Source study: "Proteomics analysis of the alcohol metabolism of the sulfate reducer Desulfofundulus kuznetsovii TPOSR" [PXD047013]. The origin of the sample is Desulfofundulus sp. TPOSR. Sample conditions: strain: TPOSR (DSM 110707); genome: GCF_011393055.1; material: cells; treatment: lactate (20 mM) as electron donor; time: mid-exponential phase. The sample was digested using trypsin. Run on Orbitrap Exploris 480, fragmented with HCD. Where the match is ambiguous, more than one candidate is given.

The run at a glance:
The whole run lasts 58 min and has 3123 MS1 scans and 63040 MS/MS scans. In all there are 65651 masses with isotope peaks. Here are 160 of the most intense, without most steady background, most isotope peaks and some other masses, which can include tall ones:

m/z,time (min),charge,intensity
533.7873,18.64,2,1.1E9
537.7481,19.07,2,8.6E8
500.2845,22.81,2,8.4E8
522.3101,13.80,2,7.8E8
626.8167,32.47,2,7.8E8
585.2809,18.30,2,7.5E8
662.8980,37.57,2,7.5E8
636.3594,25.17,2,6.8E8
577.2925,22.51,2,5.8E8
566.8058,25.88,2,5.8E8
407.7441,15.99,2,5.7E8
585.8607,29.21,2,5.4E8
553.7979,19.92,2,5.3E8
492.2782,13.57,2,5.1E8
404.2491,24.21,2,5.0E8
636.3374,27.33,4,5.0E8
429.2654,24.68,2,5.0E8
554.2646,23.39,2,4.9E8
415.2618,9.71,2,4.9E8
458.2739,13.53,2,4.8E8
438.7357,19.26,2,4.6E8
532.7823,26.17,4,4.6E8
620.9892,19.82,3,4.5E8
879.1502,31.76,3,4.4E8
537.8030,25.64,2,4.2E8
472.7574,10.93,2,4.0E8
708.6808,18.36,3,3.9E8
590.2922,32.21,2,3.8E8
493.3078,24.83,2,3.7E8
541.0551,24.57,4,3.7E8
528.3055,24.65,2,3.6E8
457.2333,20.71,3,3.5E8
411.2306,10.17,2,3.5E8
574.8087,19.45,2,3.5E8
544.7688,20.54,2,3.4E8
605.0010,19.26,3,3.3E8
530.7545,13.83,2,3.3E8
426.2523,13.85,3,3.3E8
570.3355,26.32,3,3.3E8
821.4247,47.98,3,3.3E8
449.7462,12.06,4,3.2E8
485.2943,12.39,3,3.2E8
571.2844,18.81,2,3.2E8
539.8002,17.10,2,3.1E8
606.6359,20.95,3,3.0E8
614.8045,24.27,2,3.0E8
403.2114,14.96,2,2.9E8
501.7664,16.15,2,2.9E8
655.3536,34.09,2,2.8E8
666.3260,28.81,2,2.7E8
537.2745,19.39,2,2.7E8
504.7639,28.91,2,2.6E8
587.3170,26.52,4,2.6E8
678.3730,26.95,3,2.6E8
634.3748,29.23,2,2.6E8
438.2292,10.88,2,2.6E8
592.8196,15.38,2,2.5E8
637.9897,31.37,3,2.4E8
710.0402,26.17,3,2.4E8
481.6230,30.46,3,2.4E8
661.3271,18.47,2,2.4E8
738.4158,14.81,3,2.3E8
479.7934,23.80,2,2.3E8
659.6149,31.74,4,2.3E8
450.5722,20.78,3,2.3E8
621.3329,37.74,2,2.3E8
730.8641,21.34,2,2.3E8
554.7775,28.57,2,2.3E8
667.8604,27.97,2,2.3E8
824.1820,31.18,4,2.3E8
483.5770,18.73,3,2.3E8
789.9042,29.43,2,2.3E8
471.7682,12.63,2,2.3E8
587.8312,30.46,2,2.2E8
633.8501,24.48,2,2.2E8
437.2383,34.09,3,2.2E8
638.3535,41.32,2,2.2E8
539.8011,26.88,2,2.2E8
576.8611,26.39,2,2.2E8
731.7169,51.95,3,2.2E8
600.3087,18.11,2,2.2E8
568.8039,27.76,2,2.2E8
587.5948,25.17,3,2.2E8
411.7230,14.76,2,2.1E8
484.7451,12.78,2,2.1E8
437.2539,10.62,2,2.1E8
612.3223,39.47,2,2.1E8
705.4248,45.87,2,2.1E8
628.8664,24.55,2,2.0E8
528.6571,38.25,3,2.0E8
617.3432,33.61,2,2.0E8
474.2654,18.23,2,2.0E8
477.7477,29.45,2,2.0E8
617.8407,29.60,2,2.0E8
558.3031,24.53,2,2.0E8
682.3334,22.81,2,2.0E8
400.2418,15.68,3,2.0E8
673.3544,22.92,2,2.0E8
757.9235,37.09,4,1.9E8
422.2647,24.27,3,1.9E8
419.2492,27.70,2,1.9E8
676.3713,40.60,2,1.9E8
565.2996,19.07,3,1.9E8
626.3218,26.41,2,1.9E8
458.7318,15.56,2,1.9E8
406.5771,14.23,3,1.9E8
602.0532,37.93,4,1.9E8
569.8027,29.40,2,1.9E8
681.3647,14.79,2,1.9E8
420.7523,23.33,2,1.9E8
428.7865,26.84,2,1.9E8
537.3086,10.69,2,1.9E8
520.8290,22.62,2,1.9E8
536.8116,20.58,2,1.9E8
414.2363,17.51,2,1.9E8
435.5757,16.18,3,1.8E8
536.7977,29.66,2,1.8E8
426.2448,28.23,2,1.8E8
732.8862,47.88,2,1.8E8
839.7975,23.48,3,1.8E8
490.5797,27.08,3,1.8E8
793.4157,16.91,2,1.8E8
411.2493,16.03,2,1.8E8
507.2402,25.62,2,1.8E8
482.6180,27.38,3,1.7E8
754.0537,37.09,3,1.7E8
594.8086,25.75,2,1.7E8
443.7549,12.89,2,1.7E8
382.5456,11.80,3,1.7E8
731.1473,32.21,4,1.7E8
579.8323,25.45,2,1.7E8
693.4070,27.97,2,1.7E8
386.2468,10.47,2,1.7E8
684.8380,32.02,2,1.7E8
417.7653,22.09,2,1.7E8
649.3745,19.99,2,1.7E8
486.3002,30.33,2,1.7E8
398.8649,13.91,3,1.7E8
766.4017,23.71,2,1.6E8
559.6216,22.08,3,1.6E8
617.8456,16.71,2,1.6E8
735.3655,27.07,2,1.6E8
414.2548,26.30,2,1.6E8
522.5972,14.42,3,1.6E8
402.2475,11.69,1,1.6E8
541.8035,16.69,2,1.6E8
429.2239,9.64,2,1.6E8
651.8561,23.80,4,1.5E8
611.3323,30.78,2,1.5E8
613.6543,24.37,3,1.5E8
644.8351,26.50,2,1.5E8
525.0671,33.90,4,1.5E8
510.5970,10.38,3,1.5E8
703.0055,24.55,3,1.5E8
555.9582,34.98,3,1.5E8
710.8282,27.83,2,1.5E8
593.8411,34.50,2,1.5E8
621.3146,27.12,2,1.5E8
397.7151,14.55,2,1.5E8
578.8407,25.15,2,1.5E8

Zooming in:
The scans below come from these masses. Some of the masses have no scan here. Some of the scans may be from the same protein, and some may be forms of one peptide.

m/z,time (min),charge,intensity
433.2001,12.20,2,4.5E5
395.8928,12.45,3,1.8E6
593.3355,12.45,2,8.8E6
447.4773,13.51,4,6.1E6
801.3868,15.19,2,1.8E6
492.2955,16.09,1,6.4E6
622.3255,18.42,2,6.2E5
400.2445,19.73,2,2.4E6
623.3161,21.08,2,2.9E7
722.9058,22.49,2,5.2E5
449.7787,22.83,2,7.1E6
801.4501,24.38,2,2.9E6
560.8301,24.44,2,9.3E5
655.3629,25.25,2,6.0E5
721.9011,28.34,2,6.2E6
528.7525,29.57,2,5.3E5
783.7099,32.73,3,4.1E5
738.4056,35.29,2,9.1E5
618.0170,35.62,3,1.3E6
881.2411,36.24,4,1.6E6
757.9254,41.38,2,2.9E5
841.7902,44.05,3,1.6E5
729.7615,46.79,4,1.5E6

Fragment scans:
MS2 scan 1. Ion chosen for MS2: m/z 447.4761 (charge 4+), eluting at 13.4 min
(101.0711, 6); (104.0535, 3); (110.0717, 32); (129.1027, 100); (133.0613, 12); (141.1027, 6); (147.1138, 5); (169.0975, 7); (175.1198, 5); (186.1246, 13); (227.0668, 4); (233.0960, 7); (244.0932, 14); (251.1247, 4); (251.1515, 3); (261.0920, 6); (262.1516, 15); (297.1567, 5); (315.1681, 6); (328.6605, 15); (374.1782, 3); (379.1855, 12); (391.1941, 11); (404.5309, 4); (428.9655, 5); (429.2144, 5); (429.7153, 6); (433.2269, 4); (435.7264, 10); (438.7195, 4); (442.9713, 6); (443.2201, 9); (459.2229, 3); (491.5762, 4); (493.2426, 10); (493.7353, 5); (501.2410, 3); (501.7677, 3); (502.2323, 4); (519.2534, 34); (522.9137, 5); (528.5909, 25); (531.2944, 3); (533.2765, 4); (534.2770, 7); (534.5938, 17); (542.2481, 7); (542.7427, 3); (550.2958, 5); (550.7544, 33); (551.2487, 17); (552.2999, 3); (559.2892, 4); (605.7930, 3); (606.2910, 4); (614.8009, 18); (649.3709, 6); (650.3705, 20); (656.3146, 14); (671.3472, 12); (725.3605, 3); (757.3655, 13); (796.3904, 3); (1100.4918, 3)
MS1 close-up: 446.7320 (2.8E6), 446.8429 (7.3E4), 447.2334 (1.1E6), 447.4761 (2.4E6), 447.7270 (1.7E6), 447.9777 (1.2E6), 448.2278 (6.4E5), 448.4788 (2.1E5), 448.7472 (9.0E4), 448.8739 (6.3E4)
Peak labels: 175.1198 is y(1) +R, 262.1516 is y(2) +S, 391.1941 is y(3) +E, 519.2534 is y(4) +Q, 656.3146 is y(5) +H, 328.6605 is y(5)++, 757.3655 is y(6) +T, 379.1855 is y(6)++, 435.7264 is y(7)++ +I, 493.2426 is y(8)++ +D, 1100.4918 is y(9) +D, 550.7544 is y(9)++, 614.8009 is y(10)++ +K, 671.3472 is y(11)++ +L, 491.5762 is y(12)+++ +M, 534.5938 is y(13)+++ +E, 186.1246 is b(2) +GK, 315.1681 is b(3) +E, 559.2892 is b(5) +ML, 459.2229 is b(8)++ +KDD, 501.2410 is y(4)-H2O, 502.2323 is y(4)-NH3, 251.1247 is y(4)-H2O++, 542.2481 is y(9)-NH3++, 605.7930 is y(10)-H2O++, 606.2910 is y(10)-NH3++, 169.0975 is b(2)-NH3, 297.1567 is b(3)-H2O, 531.2944 is a(5), 442.9713 is prec-H2O++++, 443.2201 is prec-NH3++++, 233.0960 is internal-EM-CO, 261.0920 is internal-EM, 374.1782 is internal-EML, 101.0711 is imm Q, 104.0535 is imm M, 110.0717 is imm H
First choice: GKEMLKDDITHQESR (99%)

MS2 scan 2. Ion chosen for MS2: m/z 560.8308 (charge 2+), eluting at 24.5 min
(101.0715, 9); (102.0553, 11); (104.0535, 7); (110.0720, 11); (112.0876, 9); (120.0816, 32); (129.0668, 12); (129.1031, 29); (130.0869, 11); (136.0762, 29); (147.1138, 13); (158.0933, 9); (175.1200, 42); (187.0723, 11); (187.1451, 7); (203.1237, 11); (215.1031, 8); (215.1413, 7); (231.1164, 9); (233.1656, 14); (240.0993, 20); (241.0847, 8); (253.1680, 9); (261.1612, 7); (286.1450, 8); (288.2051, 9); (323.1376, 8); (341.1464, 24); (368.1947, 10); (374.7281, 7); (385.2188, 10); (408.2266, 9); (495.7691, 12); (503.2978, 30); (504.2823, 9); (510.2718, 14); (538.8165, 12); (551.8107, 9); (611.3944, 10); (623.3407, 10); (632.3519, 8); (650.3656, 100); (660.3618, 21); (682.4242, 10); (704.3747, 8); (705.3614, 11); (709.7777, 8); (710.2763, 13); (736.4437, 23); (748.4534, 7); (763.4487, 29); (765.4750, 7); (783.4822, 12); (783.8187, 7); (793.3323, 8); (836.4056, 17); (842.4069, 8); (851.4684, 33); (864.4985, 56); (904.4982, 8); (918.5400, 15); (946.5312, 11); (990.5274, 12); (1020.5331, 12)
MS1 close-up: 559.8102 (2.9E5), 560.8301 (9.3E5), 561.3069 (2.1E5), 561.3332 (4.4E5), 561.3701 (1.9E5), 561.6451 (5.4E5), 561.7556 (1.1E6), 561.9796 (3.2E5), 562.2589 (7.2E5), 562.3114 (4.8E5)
Peak labels: 175.1200 is y(1) +R, 510.2718 is y(4) +ATY, 623.3407 is y(5) +L, 736.4437 is y(6) +L, 851.4684 is y(7) +D, 504.2823 is y(8)++ +R, 385.2188 is b(3) +LRD, 611.3944 is b(5) +LL, 682.4242 is b(6) +A, 783.4822 is b(7) +T, 946.5312 is b(8) +Y, 158.0933 is y(1)-NH3, 990.5274 is y(8)-NH3, 495.7691 is y(8)-NH3++, 253.1680 is b(2)-NH3, 368.1947 is b(3)-NH3, 765.4750 is b(7)-H2O, 918.5400 is a(8), 112.0876 is imm R-NH3, 136.0762 is imm Y
First choice: LRDLLATYR (99%)

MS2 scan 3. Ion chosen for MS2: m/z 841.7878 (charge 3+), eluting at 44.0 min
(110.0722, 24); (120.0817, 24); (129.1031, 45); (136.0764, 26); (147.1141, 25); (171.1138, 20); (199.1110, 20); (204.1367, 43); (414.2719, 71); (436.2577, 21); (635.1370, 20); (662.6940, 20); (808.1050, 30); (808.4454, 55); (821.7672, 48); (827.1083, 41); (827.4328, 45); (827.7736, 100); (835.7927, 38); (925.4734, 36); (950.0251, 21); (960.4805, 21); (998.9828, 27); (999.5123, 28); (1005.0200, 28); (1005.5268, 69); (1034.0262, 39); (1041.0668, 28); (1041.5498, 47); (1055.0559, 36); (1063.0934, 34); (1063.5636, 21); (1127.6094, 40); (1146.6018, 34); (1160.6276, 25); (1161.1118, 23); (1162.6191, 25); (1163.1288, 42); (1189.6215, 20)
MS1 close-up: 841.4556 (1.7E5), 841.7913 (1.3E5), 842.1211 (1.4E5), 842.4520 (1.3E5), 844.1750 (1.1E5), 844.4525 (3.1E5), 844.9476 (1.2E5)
Peak labels: nothing assigned
First choice: unknown

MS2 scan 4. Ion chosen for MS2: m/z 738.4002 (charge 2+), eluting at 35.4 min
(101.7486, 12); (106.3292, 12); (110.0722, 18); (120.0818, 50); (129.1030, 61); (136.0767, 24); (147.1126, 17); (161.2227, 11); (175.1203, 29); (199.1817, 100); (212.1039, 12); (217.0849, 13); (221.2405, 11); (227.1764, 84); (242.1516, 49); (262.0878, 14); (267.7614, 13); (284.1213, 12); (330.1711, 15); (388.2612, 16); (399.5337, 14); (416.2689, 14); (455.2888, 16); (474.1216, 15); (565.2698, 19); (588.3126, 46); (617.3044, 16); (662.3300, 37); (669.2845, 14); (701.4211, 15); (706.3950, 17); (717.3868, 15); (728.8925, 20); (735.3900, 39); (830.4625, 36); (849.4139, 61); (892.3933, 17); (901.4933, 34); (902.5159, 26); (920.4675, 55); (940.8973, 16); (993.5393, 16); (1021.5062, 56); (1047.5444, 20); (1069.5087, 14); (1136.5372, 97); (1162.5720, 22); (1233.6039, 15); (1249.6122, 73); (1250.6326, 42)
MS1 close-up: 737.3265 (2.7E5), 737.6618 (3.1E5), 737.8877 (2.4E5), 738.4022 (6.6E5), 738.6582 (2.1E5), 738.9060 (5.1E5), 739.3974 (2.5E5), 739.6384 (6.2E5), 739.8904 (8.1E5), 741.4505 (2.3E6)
Peak labels: 175.1203 is y(1) +R, 416.2689 is y(3) +QL, 588.3126 is y(5) +GD, 735.3900 is y(6) +F, 849.4139 is y(7) +N, 920.4675 is y(8) +A, 1021.5062 is y(9) +T, 1136.5372 is y(10) +D, 1249.6122 is y(11) +L, 227.1764 is b(2) +LL, 455.2888 is b(4) +LD, 199.1817 is a(2), 217.0849 is internal-DT, 242.1516 is internal-QL, 120.0818 is imm F
First choice: LLLDTANFGDQLR (99%)

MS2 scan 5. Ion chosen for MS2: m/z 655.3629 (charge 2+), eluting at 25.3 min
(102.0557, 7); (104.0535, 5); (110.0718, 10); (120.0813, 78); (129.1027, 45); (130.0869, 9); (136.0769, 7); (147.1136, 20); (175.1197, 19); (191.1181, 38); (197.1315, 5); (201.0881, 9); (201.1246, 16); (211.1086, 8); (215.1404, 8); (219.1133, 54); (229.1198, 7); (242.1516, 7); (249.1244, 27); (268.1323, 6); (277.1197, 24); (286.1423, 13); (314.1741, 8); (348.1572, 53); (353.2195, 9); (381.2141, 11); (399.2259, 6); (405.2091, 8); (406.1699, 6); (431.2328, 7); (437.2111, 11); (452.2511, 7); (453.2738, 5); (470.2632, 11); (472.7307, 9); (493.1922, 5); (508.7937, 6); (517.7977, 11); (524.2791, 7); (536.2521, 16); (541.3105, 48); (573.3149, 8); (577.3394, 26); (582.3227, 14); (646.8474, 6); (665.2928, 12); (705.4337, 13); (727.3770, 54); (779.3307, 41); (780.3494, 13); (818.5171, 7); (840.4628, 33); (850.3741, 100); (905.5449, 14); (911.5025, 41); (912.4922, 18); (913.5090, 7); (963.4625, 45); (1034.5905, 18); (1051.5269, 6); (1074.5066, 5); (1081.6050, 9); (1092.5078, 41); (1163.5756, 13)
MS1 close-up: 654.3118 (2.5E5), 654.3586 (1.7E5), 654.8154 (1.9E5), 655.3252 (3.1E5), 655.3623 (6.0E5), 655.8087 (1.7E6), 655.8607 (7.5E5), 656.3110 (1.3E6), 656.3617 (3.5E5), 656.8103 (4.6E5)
Peak labels: 175.1197 is y(1) +R, 541.3105 is y(5), 727.3770 is y(7) +GE, 840.4628 is y(8) +I, 911.5025 is y(9) +A, 1081.6050 is y(11) +GL, 229.1198 is b(2) +EV, 286.1423 is b(3) +G, 399.2259 is b(4) +L, 470.2632 is b(5) +A, 582.3227 is y(12)-NH3++, 211.1086 is b(2)-H2O, 268.1323 is b(3)-H2O, 381.2141 is b(4)-H2O, 452.2511 is b(5)-H2O, 102.0557 is a(1), 201.1246 is a(2), 646.8474 is prec-NH3++, 242.1516 is internal-GLA
First choice: EVGLAIGEPPATR (99%)
Probably co-isolated: FAEIANEMTER (2+), giving 219.1133 is b(2), 348.1572 is b(3), 405.2091 is y(3), 536.2521 is y(4), 665.2928 is y(5), 850.3741 is y(7), 963.4625 is y(8), 1092.5078 is y(9)

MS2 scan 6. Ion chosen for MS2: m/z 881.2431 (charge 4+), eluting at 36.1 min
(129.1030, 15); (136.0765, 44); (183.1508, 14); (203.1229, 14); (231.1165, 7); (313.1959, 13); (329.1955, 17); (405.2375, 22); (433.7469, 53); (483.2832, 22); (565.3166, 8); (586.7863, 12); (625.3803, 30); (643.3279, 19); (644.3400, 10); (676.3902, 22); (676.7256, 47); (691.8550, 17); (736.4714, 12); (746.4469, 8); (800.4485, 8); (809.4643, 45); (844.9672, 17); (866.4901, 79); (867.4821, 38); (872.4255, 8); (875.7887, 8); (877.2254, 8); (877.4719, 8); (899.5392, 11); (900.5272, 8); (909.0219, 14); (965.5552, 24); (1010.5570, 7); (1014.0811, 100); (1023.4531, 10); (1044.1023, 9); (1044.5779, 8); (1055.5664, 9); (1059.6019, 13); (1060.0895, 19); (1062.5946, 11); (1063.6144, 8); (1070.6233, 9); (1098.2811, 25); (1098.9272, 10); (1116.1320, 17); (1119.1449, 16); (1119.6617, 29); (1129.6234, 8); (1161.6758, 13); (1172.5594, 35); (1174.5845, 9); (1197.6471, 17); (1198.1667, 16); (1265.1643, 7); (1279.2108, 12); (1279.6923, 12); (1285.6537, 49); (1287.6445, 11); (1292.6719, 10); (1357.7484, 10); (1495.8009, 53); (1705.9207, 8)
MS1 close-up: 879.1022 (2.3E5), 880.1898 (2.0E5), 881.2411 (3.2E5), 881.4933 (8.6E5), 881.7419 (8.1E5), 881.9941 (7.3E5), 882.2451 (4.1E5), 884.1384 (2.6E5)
Peak labels: 329.1955 is y(3) +PGR, 625.3803 is y(6) +PAK, 313.1959 is y(6)++, 809.4643 is y(8) +PS, 405.2375 is y(8)++, 866.4901 is y(9) +G, 433.7469 is y(9)++, 965.5552 is y(10) +V, 483.2832 is y(10)++, 844.9672 is y(16)++, 909.0219 is y(17)++ +K, 1014.0811 is y(19)++ +PI, 676.3902 is y(19)+++, 1070.6233 is y(20)++ +I, 1119.1449 is y(21)++ +P, 746.4469 is y(21)+++, 231.1165 is b(2) +MV, 1172.5594 is b(10), 586.7863 is b(10)++, 1285.6537 is b(11) +L, 643.3279 is b(11)++, 691.8550 is b(12)++ +P, 1495.8009 is b(13) +I, 1705.9207 is b(15) +PI, 1059.6019 is b(19)++, 1116.1320 is b(20)++ +I, 1197.6471 is b(21)++ +Y, 1279.2108 is b(22)++ +Y, 203.1229 is a(2), 136.0765 is imm Y, 676.7256 is y(19)+++ isotope
First choice: MVELLDRGEELPIPIKGQVIYYVGPSPAKPGR (90%)

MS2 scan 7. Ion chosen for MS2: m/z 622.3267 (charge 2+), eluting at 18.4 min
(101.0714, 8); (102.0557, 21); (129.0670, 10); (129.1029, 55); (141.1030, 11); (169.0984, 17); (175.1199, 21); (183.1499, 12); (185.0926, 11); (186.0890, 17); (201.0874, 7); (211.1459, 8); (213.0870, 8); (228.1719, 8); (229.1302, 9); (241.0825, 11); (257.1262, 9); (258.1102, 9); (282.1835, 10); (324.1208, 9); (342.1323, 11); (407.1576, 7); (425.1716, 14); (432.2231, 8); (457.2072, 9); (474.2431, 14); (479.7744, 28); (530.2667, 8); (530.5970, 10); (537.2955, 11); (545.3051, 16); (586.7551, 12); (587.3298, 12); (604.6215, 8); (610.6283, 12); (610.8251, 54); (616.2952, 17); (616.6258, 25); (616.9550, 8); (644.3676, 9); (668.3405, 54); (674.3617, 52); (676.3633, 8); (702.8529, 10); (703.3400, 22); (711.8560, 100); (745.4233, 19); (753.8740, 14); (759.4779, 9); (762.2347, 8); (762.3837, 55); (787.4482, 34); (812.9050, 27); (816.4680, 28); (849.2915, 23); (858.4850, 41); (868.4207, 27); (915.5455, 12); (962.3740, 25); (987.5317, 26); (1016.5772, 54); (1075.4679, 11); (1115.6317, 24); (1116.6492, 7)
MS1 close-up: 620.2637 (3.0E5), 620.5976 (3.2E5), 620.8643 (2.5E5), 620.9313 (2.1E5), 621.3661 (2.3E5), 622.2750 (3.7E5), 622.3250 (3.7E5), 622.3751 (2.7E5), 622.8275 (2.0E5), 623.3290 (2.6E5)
Peak labels: 175.1199 is y(1) +R, 474.2431 is y(4) +NGQ, 587.3298 is y(5) +I, 674.3617 is y(6) +S, 787.4482 is y(7) +L, 858.4850 is y(8) +A, 987.5317 is y(9) +E, 129.0670 is b(2) +GA, 186.0890 is b(3) +G, 257.1262 is b(4) +A, 457.2072 is b(6) +EA, 101.0714 is a(2), 229.1302 is a(4), 258.1102 is internal-GAE, 102.0557 is imm E
First choice: GAGAEALSINGQR (99%)

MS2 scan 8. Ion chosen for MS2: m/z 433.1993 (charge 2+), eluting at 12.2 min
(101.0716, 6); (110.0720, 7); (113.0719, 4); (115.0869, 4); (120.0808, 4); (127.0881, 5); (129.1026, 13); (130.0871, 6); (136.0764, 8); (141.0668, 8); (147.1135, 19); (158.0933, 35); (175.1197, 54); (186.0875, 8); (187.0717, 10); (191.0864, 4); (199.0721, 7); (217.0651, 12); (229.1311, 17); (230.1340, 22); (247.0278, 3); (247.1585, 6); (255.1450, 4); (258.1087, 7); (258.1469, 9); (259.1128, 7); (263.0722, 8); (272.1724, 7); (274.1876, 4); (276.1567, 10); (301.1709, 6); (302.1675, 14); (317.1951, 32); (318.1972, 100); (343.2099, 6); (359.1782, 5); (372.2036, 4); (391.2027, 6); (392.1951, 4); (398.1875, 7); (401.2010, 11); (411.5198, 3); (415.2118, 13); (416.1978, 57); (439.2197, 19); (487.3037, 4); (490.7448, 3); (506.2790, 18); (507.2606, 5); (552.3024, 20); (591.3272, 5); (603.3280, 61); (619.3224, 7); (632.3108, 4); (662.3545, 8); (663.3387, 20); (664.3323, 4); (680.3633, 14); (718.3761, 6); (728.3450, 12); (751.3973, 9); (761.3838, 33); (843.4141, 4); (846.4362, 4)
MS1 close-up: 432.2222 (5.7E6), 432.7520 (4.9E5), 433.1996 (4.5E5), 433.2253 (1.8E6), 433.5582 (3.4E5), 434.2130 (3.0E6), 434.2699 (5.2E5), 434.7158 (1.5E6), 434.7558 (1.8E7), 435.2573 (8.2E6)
Peak labels: 175.1197 is y(1) +R, 272.1724 is y(2) +P, 343.2099 is y(3) +A, 506.2790 is y(4) +Y, 603.3280 is y(5) +P, 302.1675 is y(5)++, 263.0722 is b(2) +M[+15.9949]D, 158.0933 is y(1)-NH3, 255.1450 is y(2)-NH3, 199.0721 is b(2)-CH4SO, 401.2010 is prec-CH4SO++, 136.0764 is imm Y
First choice: M[+15.9949]DPYAPR (80%)

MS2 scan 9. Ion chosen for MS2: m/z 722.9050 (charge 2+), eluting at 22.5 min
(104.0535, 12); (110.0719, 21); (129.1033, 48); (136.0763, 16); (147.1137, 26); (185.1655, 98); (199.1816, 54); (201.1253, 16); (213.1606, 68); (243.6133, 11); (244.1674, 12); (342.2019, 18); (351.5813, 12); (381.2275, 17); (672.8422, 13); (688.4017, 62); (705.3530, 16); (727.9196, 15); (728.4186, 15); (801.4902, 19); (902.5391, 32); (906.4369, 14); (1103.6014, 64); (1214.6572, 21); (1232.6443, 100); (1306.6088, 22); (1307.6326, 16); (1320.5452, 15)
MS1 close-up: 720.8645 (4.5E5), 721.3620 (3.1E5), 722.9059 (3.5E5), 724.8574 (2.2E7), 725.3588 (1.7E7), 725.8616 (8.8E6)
Peak labels: 147.1137 is y(1) +K, 688.4017 is y(6), 801.4902 is y(7) +I, 902.5391 is y(8) +T, 1103.6014 is y(11) +GGS, 1232.6443 is y(12) +E, 213.1606 is b(2) +IV, 342.2019 is b(3) +E, 129.1033 is y(1)-H2O, 201.1253 is y(2)-NH3, 1214.6572 is y(12)-H2O, 185.1655 is a(2)
First choice: IVEGGSTITQQLAK (90%)

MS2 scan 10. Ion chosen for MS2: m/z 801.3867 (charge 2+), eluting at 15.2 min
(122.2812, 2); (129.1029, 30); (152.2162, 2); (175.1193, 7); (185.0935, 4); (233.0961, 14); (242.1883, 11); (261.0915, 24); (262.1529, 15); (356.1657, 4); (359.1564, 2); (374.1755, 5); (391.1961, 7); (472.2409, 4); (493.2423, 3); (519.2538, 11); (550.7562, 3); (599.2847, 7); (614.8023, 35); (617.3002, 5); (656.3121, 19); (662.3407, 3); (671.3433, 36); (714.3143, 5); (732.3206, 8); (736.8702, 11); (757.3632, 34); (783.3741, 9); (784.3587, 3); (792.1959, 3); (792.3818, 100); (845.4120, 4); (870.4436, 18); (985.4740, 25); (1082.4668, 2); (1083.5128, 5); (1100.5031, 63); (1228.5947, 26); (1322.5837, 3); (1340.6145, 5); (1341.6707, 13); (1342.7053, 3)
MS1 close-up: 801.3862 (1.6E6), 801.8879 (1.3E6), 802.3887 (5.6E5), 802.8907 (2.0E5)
Against scan 1, the neutral mass is about 185.12 Da lighter. Shared peaks include that scan's y(4), y(5), y(6), y(8)++, y(9), y(9)++, y(10)++ and y(11)++. Shifted by that mass: that scan's b(5) to 374.1755 (b(3) here).
Peak labels: 175.1193 is y(1) +R, 262.1529 is y(2) +S, 391.1961 is y(3) +E, 519.2538 is y(4) +Q, 656.3121 is y(5) +H, 757.3632 is y(6) +T, 870.4436 is y(7) +I, 985.4740 is y(8) +D, 493.2423 is y(8)++, 1100.5031 is y(9) +D, 550.7562 is y(9)++, 1228.5947 is y(10) +K, 614.8023 is y(10)++, 1341.6707 is y(11) +L, 671.3433 is y(11)++, 736.8702 is y(12)++ +M, 261.0915 is b(2) +EM, 374.1755 is b(3) +L, 617.3002 is b(5) +KD, 732.3206 is b(6) +D, 845.4120 is b(7) +I, 1083.5128 is b(9) +TH, 1340.6145 is b(11) +QE, 662.3407 is y(11)-H2O++, 356.1657 is b(3)-H2O, 599.2847 is b(5)-H2O, 233.0961 is a(2), 792.3818 is prec-H2O++, 242.1883 is internal-LK, 359.1564 is internal-KDD, 472.2409 is internal-LKDD
First choice: EMLKDDITHQESR (99%)

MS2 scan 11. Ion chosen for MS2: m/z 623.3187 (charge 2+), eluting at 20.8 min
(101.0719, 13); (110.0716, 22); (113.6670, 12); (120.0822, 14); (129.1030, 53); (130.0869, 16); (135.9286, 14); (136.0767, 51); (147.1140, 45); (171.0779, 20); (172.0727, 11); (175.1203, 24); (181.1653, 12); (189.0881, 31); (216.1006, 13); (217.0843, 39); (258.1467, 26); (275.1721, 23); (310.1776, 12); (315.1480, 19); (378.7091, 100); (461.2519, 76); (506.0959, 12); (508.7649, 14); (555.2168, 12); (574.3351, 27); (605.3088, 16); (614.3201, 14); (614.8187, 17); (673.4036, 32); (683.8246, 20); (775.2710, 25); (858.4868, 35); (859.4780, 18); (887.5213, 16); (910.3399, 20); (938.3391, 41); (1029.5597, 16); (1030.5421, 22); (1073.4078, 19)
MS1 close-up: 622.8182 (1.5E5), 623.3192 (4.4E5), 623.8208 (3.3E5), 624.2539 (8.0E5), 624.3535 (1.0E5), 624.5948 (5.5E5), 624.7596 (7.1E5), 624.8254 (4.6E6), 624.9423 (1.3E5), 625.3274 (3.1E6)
Peak labels: 147.1140 is y(1) +K, 275.1721 is y(2) +Q, 461.2519 is y(3) +W, 574.3351 is y(4) +I, 673.4036 is y(5) +V, 858.4868 is y(7) +GQ, 1029.5597 is y(9) +GN, 217.0843 is b(2) +TD, 129.1030 is y(1)-H2O, 130.0869 is y(1)-NH3, 258.1467 is y(2)-NH3, 555.2168 is b(6)-H2O, 189.0881 is a(2), 614.3201 is prec-H2O++, 101.0719 is imm Q, 614.8187 is prec-H2O++ isotope
First choice: TDGNGQVIWQK (99%)

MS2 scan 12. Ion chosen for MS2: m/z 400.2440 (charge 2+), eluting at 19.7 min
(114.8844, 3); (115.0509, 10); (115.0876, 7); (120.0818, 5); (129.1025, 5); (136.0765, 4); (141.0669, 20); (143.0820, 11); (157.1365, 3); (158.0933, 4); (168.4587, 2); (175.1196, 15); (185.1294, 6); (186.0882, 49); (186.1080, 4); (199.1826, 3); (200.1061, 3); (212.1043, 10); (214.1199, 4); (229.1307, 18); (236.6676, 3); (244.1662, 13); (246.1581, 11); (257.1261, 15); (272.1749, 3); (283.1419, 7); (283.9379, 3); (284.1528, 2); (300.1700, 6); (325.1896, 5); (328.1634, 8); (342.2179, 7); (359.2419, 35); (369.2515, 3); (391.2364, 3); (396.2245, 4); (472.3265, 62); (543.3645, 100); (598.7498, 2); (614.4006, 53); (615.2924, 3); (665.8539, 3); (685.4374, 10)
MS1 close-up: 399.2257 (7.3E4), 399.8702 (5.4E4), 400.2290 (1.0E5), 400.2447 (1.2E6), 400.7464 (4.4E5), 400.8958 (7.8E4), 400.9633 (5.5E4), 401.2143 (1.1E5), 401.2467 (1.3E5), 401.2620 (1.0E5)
Peak labels: 175.1196 is y(1) +R, 246.1581 is y(2) +A, 359.2419 is y(3) +I, 472.3265 is y(4) +L, 236.6676 is y(4)++, 543.3645 is y(5) +A, 614.4006 is y(6) +A, 685.4374 is y(7) +A, 115.0509 is b(2) +GG, 186.0882 is b(3) +A, 257.1261 is b(4) +A, 328.1634 is b(5) +A, 229.1307 is y(2)-NH3, 342.2179 is y(3)-NH3, 158.0933 is a(3), 300.1700 is a(5), 391.2364 is prec-H2O++, 115.0876 is internal-AA-CO, 143.0820 is internal-AA, 185.1294 is internal-AL, 200.1061 is internal-GAA, 214.1199 is internal-AAA, 369.2515 is internal-AALI
First choice: GGAAALIAR (50%) or GGAAALLAR (50%)
Mass alone cannot separate the I and L versions.

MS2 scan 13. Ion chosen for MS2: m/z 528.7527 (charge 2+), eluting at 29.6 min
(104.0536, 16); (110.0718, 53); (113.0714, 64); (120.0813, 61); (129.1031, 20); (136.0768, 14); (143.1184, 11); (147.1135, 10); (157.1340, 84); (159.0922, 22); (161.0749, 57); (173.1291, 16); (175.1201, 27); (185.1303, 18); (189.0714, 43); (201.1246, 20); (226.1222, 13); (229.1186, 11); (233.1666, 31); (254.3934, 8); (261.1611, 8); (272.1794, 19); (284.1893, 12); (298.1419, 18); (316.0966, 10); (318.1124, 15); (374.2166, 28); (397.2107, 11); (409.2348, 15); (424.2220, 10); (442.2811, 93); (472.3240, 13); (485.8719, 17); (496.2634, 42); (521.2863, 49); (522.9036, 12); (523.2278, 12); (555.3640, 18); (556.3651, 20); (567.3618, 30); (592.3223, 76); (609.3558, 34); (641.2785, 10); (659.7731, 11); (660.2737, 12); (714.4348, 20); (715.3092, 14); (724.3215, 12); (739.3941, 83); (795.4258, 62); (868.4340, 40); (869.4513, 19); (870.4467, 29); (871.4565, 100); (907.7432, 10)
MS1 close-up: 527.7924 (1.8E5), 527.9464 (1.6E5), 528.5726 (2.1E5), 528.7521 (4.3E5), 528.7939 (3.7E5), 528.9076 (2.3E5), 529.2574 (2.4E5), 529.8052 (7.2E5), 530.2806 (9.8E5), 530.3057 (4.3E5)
Peak labels: 175.1201 is y(1) +R, 374.2166 is y(3) +AQ, 521.2863 is y(4) +F, 592.3223 is y(5) +A, 739.3941 is y(6) +F, 868.4340 is y(7) +E, 189.0714 is b(2) +GM, 318.1124 is b(3) +E, 161.0749 is a(2), 104.0536 is imm M, 120.0813 is imm F
First choice: GMEFAFAQR (99%)

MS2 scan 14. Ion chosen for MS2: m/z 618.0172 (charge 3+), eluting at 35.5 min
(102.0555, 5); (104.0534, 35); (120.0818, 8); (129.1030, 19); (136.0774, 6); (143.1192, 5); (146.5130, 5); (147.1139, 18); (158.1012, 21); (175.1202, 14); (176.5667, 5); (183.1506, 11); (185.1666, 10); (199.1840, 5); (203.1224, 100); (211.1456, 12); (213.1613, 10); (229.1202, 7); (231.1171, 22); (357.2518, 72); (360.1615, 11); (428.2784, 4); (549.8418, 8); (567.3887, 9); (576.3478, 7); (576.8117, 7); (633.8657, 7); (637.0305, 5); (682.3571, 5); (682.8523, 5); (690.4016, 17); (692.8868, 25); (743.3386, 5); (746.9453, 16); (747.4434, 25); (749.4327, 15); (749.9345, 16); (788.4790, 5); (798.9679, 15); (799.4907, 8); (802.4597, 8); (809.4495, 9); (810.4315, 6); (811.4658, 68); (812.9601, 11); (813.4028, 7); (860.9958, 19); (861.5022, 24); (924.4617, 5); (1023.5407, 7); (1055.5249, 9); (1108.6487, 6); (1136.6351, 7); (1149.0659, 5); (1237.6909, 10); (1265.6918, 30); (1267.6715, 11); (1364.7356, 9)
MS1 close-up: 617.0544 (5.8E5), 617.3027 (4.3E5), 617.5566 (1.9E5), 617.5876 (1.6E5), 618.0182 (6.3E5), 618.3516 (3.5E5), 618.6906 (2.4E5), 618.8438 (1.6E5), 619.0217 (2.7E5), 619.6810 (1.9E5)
Peak labels: 147.1139 is y(1) +K, 357.2518 is y(3) +PI, 567.3887 is y(5) +PI, 576.3478 is y(10)++, 633.8657 is y(11)++ +D, 690.4016 is y(12)++ +L, 746.9453 is y(13)++ +L, 811.4658 is y(14)++ +E, 860.9958 is y(15)++ +V, 231.1171 is b(2) +MV, 360.1615 is b(3) +E, 129.1030 is y(1)-H2O, 802.4597 is y(14)-H2O++, 682.8523 is b(12)-H2O++, 203.1224 is a(2), 183.1506 is internal-LP-CO, 211.1456 is internal-LP, 229.1202 is internal-VE, 102.0555 is imm E, 104.0534 is imm M, 747.4434 is y(13)++ isotope, 861.5022 is y(15)++ isotope
First choice: MVELLDRGEELPIPIK (99%)

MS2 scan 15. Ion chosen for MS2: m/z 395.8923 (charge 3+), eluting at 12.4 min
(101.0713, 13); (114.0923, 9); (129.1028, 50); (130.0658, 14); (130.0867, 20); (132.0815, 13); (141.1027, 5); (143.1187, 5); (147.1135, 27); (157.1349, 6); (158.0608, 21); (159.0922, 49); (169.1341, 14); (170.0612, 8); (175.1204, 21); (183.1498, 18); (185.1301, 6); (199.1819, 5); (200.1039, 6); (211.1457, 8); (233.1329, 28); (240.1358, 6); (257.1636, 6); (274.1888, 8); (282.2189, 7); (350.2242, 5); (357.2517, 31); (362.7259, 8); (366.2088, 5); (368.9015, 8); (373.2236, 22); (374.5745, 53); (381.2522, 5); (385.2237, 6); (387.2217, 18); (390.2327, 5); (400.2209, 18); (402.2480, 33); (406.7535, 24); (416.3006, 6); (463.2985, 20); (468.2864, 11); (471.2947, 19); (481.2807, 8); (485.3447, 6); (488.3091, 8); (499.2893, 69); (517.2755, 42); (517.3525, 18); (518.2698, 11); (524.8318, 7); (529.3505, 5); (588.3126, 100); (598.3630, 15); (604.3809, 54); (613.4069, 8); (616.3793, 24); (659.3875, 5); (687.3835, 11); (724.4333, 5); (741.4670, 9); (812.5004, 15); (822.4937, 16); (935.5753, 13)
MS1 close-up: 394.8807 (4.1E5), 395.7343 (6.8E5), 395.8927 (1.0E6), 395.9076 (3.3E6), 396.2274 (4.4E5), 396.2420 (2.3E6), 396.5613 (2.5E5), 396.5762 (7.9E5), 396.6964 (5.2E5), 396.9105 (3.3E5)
Peak labels: 175.1204 is y(1) +R, 274.1888 is y(2) +V, 402.2480 is y(3) +Q, 517.2755 is y(4) +D, 588.3126 is y(5) +A, 687.3835 is y(6) +V, 400.2209 is b(4), 499.2893 is b(5) +V, 598.3630 is b(6) +V, 257.1636 is y(2)-NH3, 385.2237 is y(3)-NH3, 481.2807 is b(5)-H2O, 471.2947 is a(5), 101.0713 is imm Q
First choice: KAAEVVADQVR (99%)

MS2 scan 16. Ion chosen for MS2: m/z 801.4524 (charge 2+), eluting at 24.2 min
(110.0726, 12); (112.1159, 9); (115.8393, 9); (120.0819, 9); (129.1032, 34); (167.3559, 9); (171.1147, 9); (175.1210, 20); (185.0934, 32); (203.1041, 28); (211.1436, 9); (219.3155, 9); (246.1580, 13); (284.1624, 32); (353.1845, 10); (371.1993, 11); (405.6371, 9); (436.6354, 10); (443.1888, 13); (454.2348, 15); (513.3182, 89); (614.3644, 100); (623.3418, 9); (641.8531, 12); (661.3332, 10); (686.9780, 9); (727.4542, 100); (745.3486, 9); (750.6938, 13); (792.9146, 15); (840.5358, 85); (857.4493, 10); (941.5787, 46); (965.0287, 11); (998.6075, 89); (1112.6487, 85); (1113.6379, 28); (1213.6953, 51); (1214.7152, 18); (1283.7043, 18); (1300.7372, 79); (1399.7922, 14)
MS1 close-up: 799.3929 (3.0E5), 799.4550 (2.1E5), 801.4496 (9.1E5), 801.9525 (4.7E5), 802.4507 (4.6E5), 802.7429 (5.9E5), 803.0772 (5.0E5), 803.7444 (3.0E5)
Peak labels: 175.1210 is y(1) +R, 246.1580 is y(2) +A, 513.3182 is y(5) +PAV, 614.3644 is y(6) +T, 727.4542 is y(7) +I, 840.5358 is y(8) +L, 941.5787 is y(9) +T, 998.6075 is y(10) +G, 1112.6487 is y(11) +N, 1213.6953 is y(12) +T, 1300.7372 is y(13) +S, 1399.7922 is y(14) +V, 203.1041 is b(2) +TT, 1283.7043 is y(13)-NH3, 641.8531 is y(13)-H2O++, 185.0934 is b(2)-H2O, 284.1624 is b(3)-H2O, 371.1993 is b(4)-H2O, 745.3486 is b(8)-NH3, 857.4493 is b(9)-H2O, 171.1147 is internal-AV
First choice: TTVSTNGTLITPAVAR (99%)

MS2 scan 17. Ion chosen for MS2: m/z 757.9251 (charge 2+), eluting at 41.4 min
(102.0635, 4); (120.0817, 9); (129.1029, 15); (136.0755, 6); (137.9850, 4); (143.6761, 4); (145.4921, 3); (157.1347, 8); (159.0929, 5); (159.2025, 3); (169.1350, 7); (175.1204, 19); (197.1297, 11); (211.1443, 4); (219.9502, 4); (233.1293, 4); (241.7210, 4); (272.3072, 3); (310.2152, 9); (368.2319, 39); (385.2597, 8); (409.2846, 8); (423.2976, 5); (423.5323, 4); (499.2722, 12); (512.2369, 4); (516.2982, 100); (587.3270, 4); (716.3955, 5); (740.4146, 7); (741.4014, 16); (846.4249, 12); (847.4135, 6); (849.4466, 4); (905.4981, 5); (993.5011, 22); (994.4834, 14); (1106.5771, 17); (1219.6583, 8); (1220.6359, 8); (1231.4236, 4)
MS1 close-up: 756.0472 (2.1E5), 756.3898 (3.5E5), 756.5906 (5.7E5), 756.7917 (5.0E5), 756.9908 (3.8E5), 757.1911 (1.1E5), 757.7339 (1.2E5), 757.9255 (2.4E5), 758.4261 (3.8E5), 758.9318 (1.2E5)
Peak labels: 175.1204 is y(1) +R, 516.2982 is y(4) +PLM, 846.4249 is y(8), 993.5011 is y(9) +F, 1106.5771 is y(10) +L, 1219.6583 is y(11) +L, 197.1297 is b(2) +VP, 409.2846 is b(4) +VL, 499.2722 is y(4)-NH3, 169.1350 is a(2), 211.1443 is internal-PL, 310.2152 is internal-PVL, 423.2976 is internal-PVLL, 120.0817 is imm F
First choice: VPVLLFSGGEPLMR (99%)

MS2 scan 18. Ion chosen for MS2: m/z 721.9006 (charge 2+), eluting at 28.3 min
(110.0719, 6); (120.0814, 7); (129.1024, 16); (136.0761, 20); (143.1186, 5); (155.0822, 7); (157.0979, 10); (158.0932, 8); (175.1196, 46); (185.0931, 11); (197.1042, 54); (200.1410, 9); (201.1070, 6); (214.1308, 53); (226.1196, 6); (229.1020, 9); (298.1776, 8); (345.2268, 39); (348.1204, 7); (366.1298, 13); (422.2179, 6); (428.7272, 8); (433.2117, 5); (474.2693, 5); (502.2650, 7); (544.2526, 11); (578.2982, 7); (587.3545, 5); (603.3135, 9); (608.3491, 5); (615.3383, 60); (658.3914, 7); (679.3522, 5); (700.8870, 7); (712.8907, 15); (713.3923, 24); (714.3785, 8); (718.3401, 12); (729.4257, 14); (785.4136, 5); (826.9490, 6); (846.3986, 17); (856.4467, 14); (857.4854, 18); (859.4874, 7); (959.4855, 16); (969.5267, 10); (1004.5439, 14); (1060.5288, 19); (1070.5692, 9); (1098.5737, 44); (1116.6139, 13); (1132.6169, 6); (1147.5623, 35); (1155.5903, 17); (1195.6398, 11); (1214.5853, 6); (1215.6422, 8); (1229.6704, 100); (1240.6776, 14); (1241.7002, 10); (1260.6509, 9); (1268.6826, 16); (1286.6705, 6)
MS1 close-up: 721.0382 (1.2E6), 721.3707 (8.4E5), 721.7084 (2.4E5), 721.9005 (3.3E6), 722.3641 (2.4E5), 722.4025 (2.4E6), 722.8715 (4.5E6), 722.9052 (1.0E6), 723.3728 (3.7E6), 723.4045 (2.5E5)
Peak labels: 175.1196 is y(1) +R, 345.2268 is y(3) +GI, 474.2693 is y(4) +E, 587.3545 is y(5) +L, 658.3914 is y(6) +A, 729.4257 is y(7) +A, 857.4854 is y(8) +Q, 1132.6169 is y(11) +GAF, 1229.6704 is y(12) +P, 615.3383 is y(12)++, 214.1308 is b(2) +GR, 714.3785 is b(7), 785.4136 is b(8) +A, 856.4467 is b(9) +A, 428.7272 is b(9)++, 969.5267 is b(10) +L, 1098.5737 is b(11) +E, 1155.5903 is b(12) +G, 578.2982 is b(12)++, 1268.6826 is b(13) +I, 158.0932 is y(1)-NH3, 197.1042 is b(2)-NH3, 422.2179 is b(5)-NH3, 1240.6776 is a(13), 712.8907 is prec-H2O++, 713.3923 is prec-NH3++, 155.0822 is internal-PG, 226.1196 is internal-PGA, 120.0814 is imm F
First choice: GRPGAFQAALEGIR (99%)
Probably co-isolated: SPLSTLQDAEVER (2+), giving 185.0931 is b(2), 298.1776 is b(3), 603.3135 is y(5), 718.3401 is y(6), 846.3986 is y(7), 959.4855 is y(8), 1060.5288 is y(9), 1147.5623 is y(10), 1260.6509 is y(11)

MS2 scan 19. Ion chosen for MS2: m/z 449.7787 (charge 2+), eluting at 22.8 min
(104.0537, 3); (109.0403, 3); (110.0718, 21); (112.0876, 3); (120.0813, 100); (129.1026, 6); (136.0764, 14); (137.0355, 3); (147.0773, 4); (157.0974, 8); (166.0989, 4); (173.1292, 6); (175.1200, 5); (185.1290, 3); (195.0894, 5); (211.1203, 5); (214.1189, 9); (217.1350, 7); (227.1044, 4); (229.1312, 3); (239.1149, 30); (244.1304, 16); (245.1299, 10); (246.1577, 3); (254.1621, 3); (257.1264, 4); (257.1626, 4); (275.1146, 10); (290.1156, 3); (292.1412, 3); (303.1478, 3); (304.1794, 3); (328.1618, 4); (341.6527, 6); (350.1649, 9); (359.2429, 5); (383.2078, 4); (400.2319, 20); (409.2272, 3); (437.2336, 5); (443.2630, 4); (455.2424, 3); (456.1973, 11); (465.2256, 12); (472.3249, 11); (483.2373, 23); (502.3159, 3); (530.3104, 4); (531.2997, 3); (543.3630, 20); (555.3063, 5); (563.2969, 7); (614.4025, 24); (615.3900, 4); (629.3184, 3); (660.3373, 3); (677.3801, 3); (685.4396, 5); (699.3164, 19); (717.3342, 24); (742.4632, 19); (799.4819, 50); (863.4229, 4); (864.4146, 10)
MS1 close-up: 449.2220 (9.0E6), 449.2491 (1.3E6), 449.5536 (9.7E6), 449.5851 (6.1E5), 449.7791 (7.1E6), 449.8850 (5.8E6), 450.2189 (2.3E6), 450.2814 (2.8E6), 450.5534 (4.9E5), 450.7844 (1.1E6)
Peak labels: 175.1200 is y(1) +R, 246.1577 is y(2) +A, 359.2429 is y(3) +I, 472.3249 is y(4) +L, 543.3630 is y(5) +A, 614.4025 is y(6) +A, 685.4396 is y(7) +A, 742.4632 is y(8) +G, 799.4819 is y(9) +G, 157.0974 is b(2) +VG, 214.1189 is b(3) +G, 229.1312 is y(2)-NH3, 409.2272 is b(6)-H2O, 129.1026 is a(2), 257.1264 is internal-GGAA, 112.0876 is imm R-NH3
First choice: VGGAAALIAR (50%) or VGGAAALLAR (50%)
Mass alone cannot separate the I and L versions.

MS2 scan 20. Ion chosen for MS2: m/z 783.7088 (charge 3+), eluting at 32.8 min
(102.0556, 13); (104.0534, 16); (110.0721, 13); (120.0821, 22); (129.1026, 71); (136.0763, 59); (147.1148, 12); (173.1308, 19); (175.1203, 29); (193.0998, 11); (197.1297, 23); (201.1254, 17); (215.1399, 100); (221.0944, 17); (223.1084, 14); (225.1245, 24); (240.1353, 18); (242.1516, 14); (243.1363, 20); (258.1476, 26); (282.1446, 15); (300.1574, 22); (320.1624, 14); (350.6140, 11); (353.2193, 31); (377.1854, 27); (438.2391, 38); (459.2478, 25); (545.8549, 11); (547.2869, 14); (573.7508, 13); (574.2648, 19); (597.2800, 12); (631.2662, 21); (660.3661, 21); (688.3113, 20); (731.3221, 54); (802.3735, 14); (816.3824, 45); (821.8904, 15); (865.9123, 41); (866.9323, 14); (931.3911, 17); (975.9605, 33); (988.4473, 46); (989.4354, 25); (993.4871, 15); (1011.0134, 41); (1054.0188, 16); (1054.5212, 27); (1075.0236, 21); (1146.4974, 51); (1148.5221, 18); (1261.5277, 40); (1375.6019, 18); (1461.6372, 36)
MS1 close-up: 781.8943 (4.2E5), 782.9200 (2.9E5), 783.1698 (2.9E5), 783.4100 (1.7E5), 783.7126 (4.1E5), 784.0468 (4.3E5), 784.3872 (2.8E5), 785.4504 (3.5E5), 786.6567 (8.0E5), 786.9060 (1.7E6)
Peak labels: 175.1203 is y(1) +R, 459.2478 is y(3) +HF, 574.2648 is y(4) +D, 688.3113 is y(5) +N, 802.3735 is y(6) +N, 931.3911 is y(7) +E, 1146.4974 is y(10) +GTG, 573.7508 is y(10)++, 1261.5277 is y(11) +D, 631.2662 is y(11)++, 1461.6372 is y(13) +SL, 731.3221 is y(13)++, 816.3824 is y(15)++ +GI, 865.9123 is y(16)++ +V, 975.9605 is y(18)++ +GY, 243.1363 is b(2) +EI, 300.1574 is b(3) +G, 225.1245 is b(2)-H2O, 282.1446 is b(3)-H2O, 438.2391 is b(5)-H2O, 102.0556 is a(1), 215.1399 is a(2), 173.1308 is internal-IS-CO, 193.0998 is internal-GY-CO, 201.1254 is internal-IS, 221.0944 is internal-GY, 240.1353 is internal-GIS-H2O, 258.1476 is internal-GIS, 320.1624 is internal-VGY, 377.1854 is internal-GVGY, 110.0721 is imm H, 120.0821 is imm F, 136.0763 is imm Y
First choice: EIGVGYVGISLDGTGENNDHFR (99%)

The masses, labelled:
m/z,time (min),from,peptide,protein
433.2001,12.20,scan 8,M[+15.9949]DPYAPR (uncertain),"Fumarate hydratase subunit beta (A0A1M6BK65), if the peptide is right"
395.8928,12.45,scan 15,KAAEVVADQVR,ssb
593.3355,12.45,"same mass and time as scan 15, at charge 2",KAAEVVADQVR,ssb
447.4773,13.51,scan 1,GKEMLKDDITHQESR,Mycofactocin maturase MftC (A0A1M6L758)
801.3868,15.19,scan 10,EMLKDDITHQESR,Mycofactocin maturase MftC (A0A1M6L758)
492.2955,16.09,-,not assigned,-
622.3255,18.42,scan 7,GAGAEALSINGQR,DUF881 domain-containing protein (A0A6N7IU01)
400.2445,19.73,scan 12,GGAAALIAR (I or L uncertain),Fumarate hydratase subunit beta (A0A1M6BK65)
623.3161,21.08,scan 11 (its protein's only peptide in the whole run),TDGNGQVIWQK,PQQ-binding-like beta-propeller repeat protein (A0A6N7IQU8) (rests on one peptide)
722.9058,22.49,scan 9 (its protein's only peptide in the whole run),IVEGGSTITQQLAK,Penicillin-binding protein 1A (A0A6N7IT23) (rests on one peptide)
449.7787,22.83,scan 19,VGGAAALIAR (I or L uncertain),Fumarate hydratase subunit beta (A0A1M6BK65)
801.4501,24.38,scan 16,TTVSTNGTLITPAVAR,Mycofactocin maturase MftC (A0A1M6L758)
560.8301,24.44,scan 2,LRDLLATYR,Type 3 secretion system ATPase (A0A1M6FXH8)
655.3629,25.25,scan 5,EVGLAIGEPPATR,Type 3 secretion system ATPase (A0A1M6FXH8)
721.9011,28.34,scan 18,GRPGAFQAALEGIR,Mycofactocin maturase MftC (A0A1M6L758)
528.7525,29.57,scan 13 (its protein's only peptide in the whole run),GMEFAFAQR,Anaerobic selenocysteine-containing dehydrogenase (A0A1M6E7A2) (rests on one peptide)
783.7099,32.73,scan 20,EIGVGYVGISLDGTGENNDHFR,Mycofactocin maturase MftC (A0A1M6L758)
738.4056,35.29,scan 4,LLLDTANFGDQLR,Mycofactocin maturase MftC (A0A1M6L758)
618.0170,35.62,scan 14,MVELLDRGEELPIPIK,Fumarate hydratase subunit beta (A0A1M6BK65)
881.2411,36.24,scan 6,MVELLDRGEELPIPIKGQVIYYVGPSPAKPGR,Fumarate hydratase subunit beta (A0A1M6BK65)
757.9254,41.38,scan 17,VPVLLFSGGEPLMR,Mycofactocin maturase MftC (A0A1M6L758)
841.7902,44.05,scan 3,not assigned,-
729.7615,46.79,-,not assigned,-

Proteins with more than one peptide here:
- Scans 1, 4, 10, 16, 17, 18 and 20: 7 peptides of Mycofactocin maturase MftC (SAMN02745219_03069, A0A1M6L758, Desulfofundulus thermosubterraneus). These scans cover residues 7-19, 84-97, 114-129, 133-168 and 217-231 of its 391 residues.
- Scans 2 and 5: 2 peptides of Type 3 secretion system ATPase (SAMN02745219_01584, A0A1M6FXH8, Desulfofundulus thermosubterraneus). These scans cover residues 270-282 and 376-384 of its 438 residues.
- Scans 6, 12, 14 and 19: 4 peptides of Fumarate hydratase subunit beta (SAMN02745219_00423, A0A1M6BK65, Desulfofundulus thermosubterraneus). These scans cover residues 41-72 and 125-134 of its 184 residues. Scan 8 may belong here too.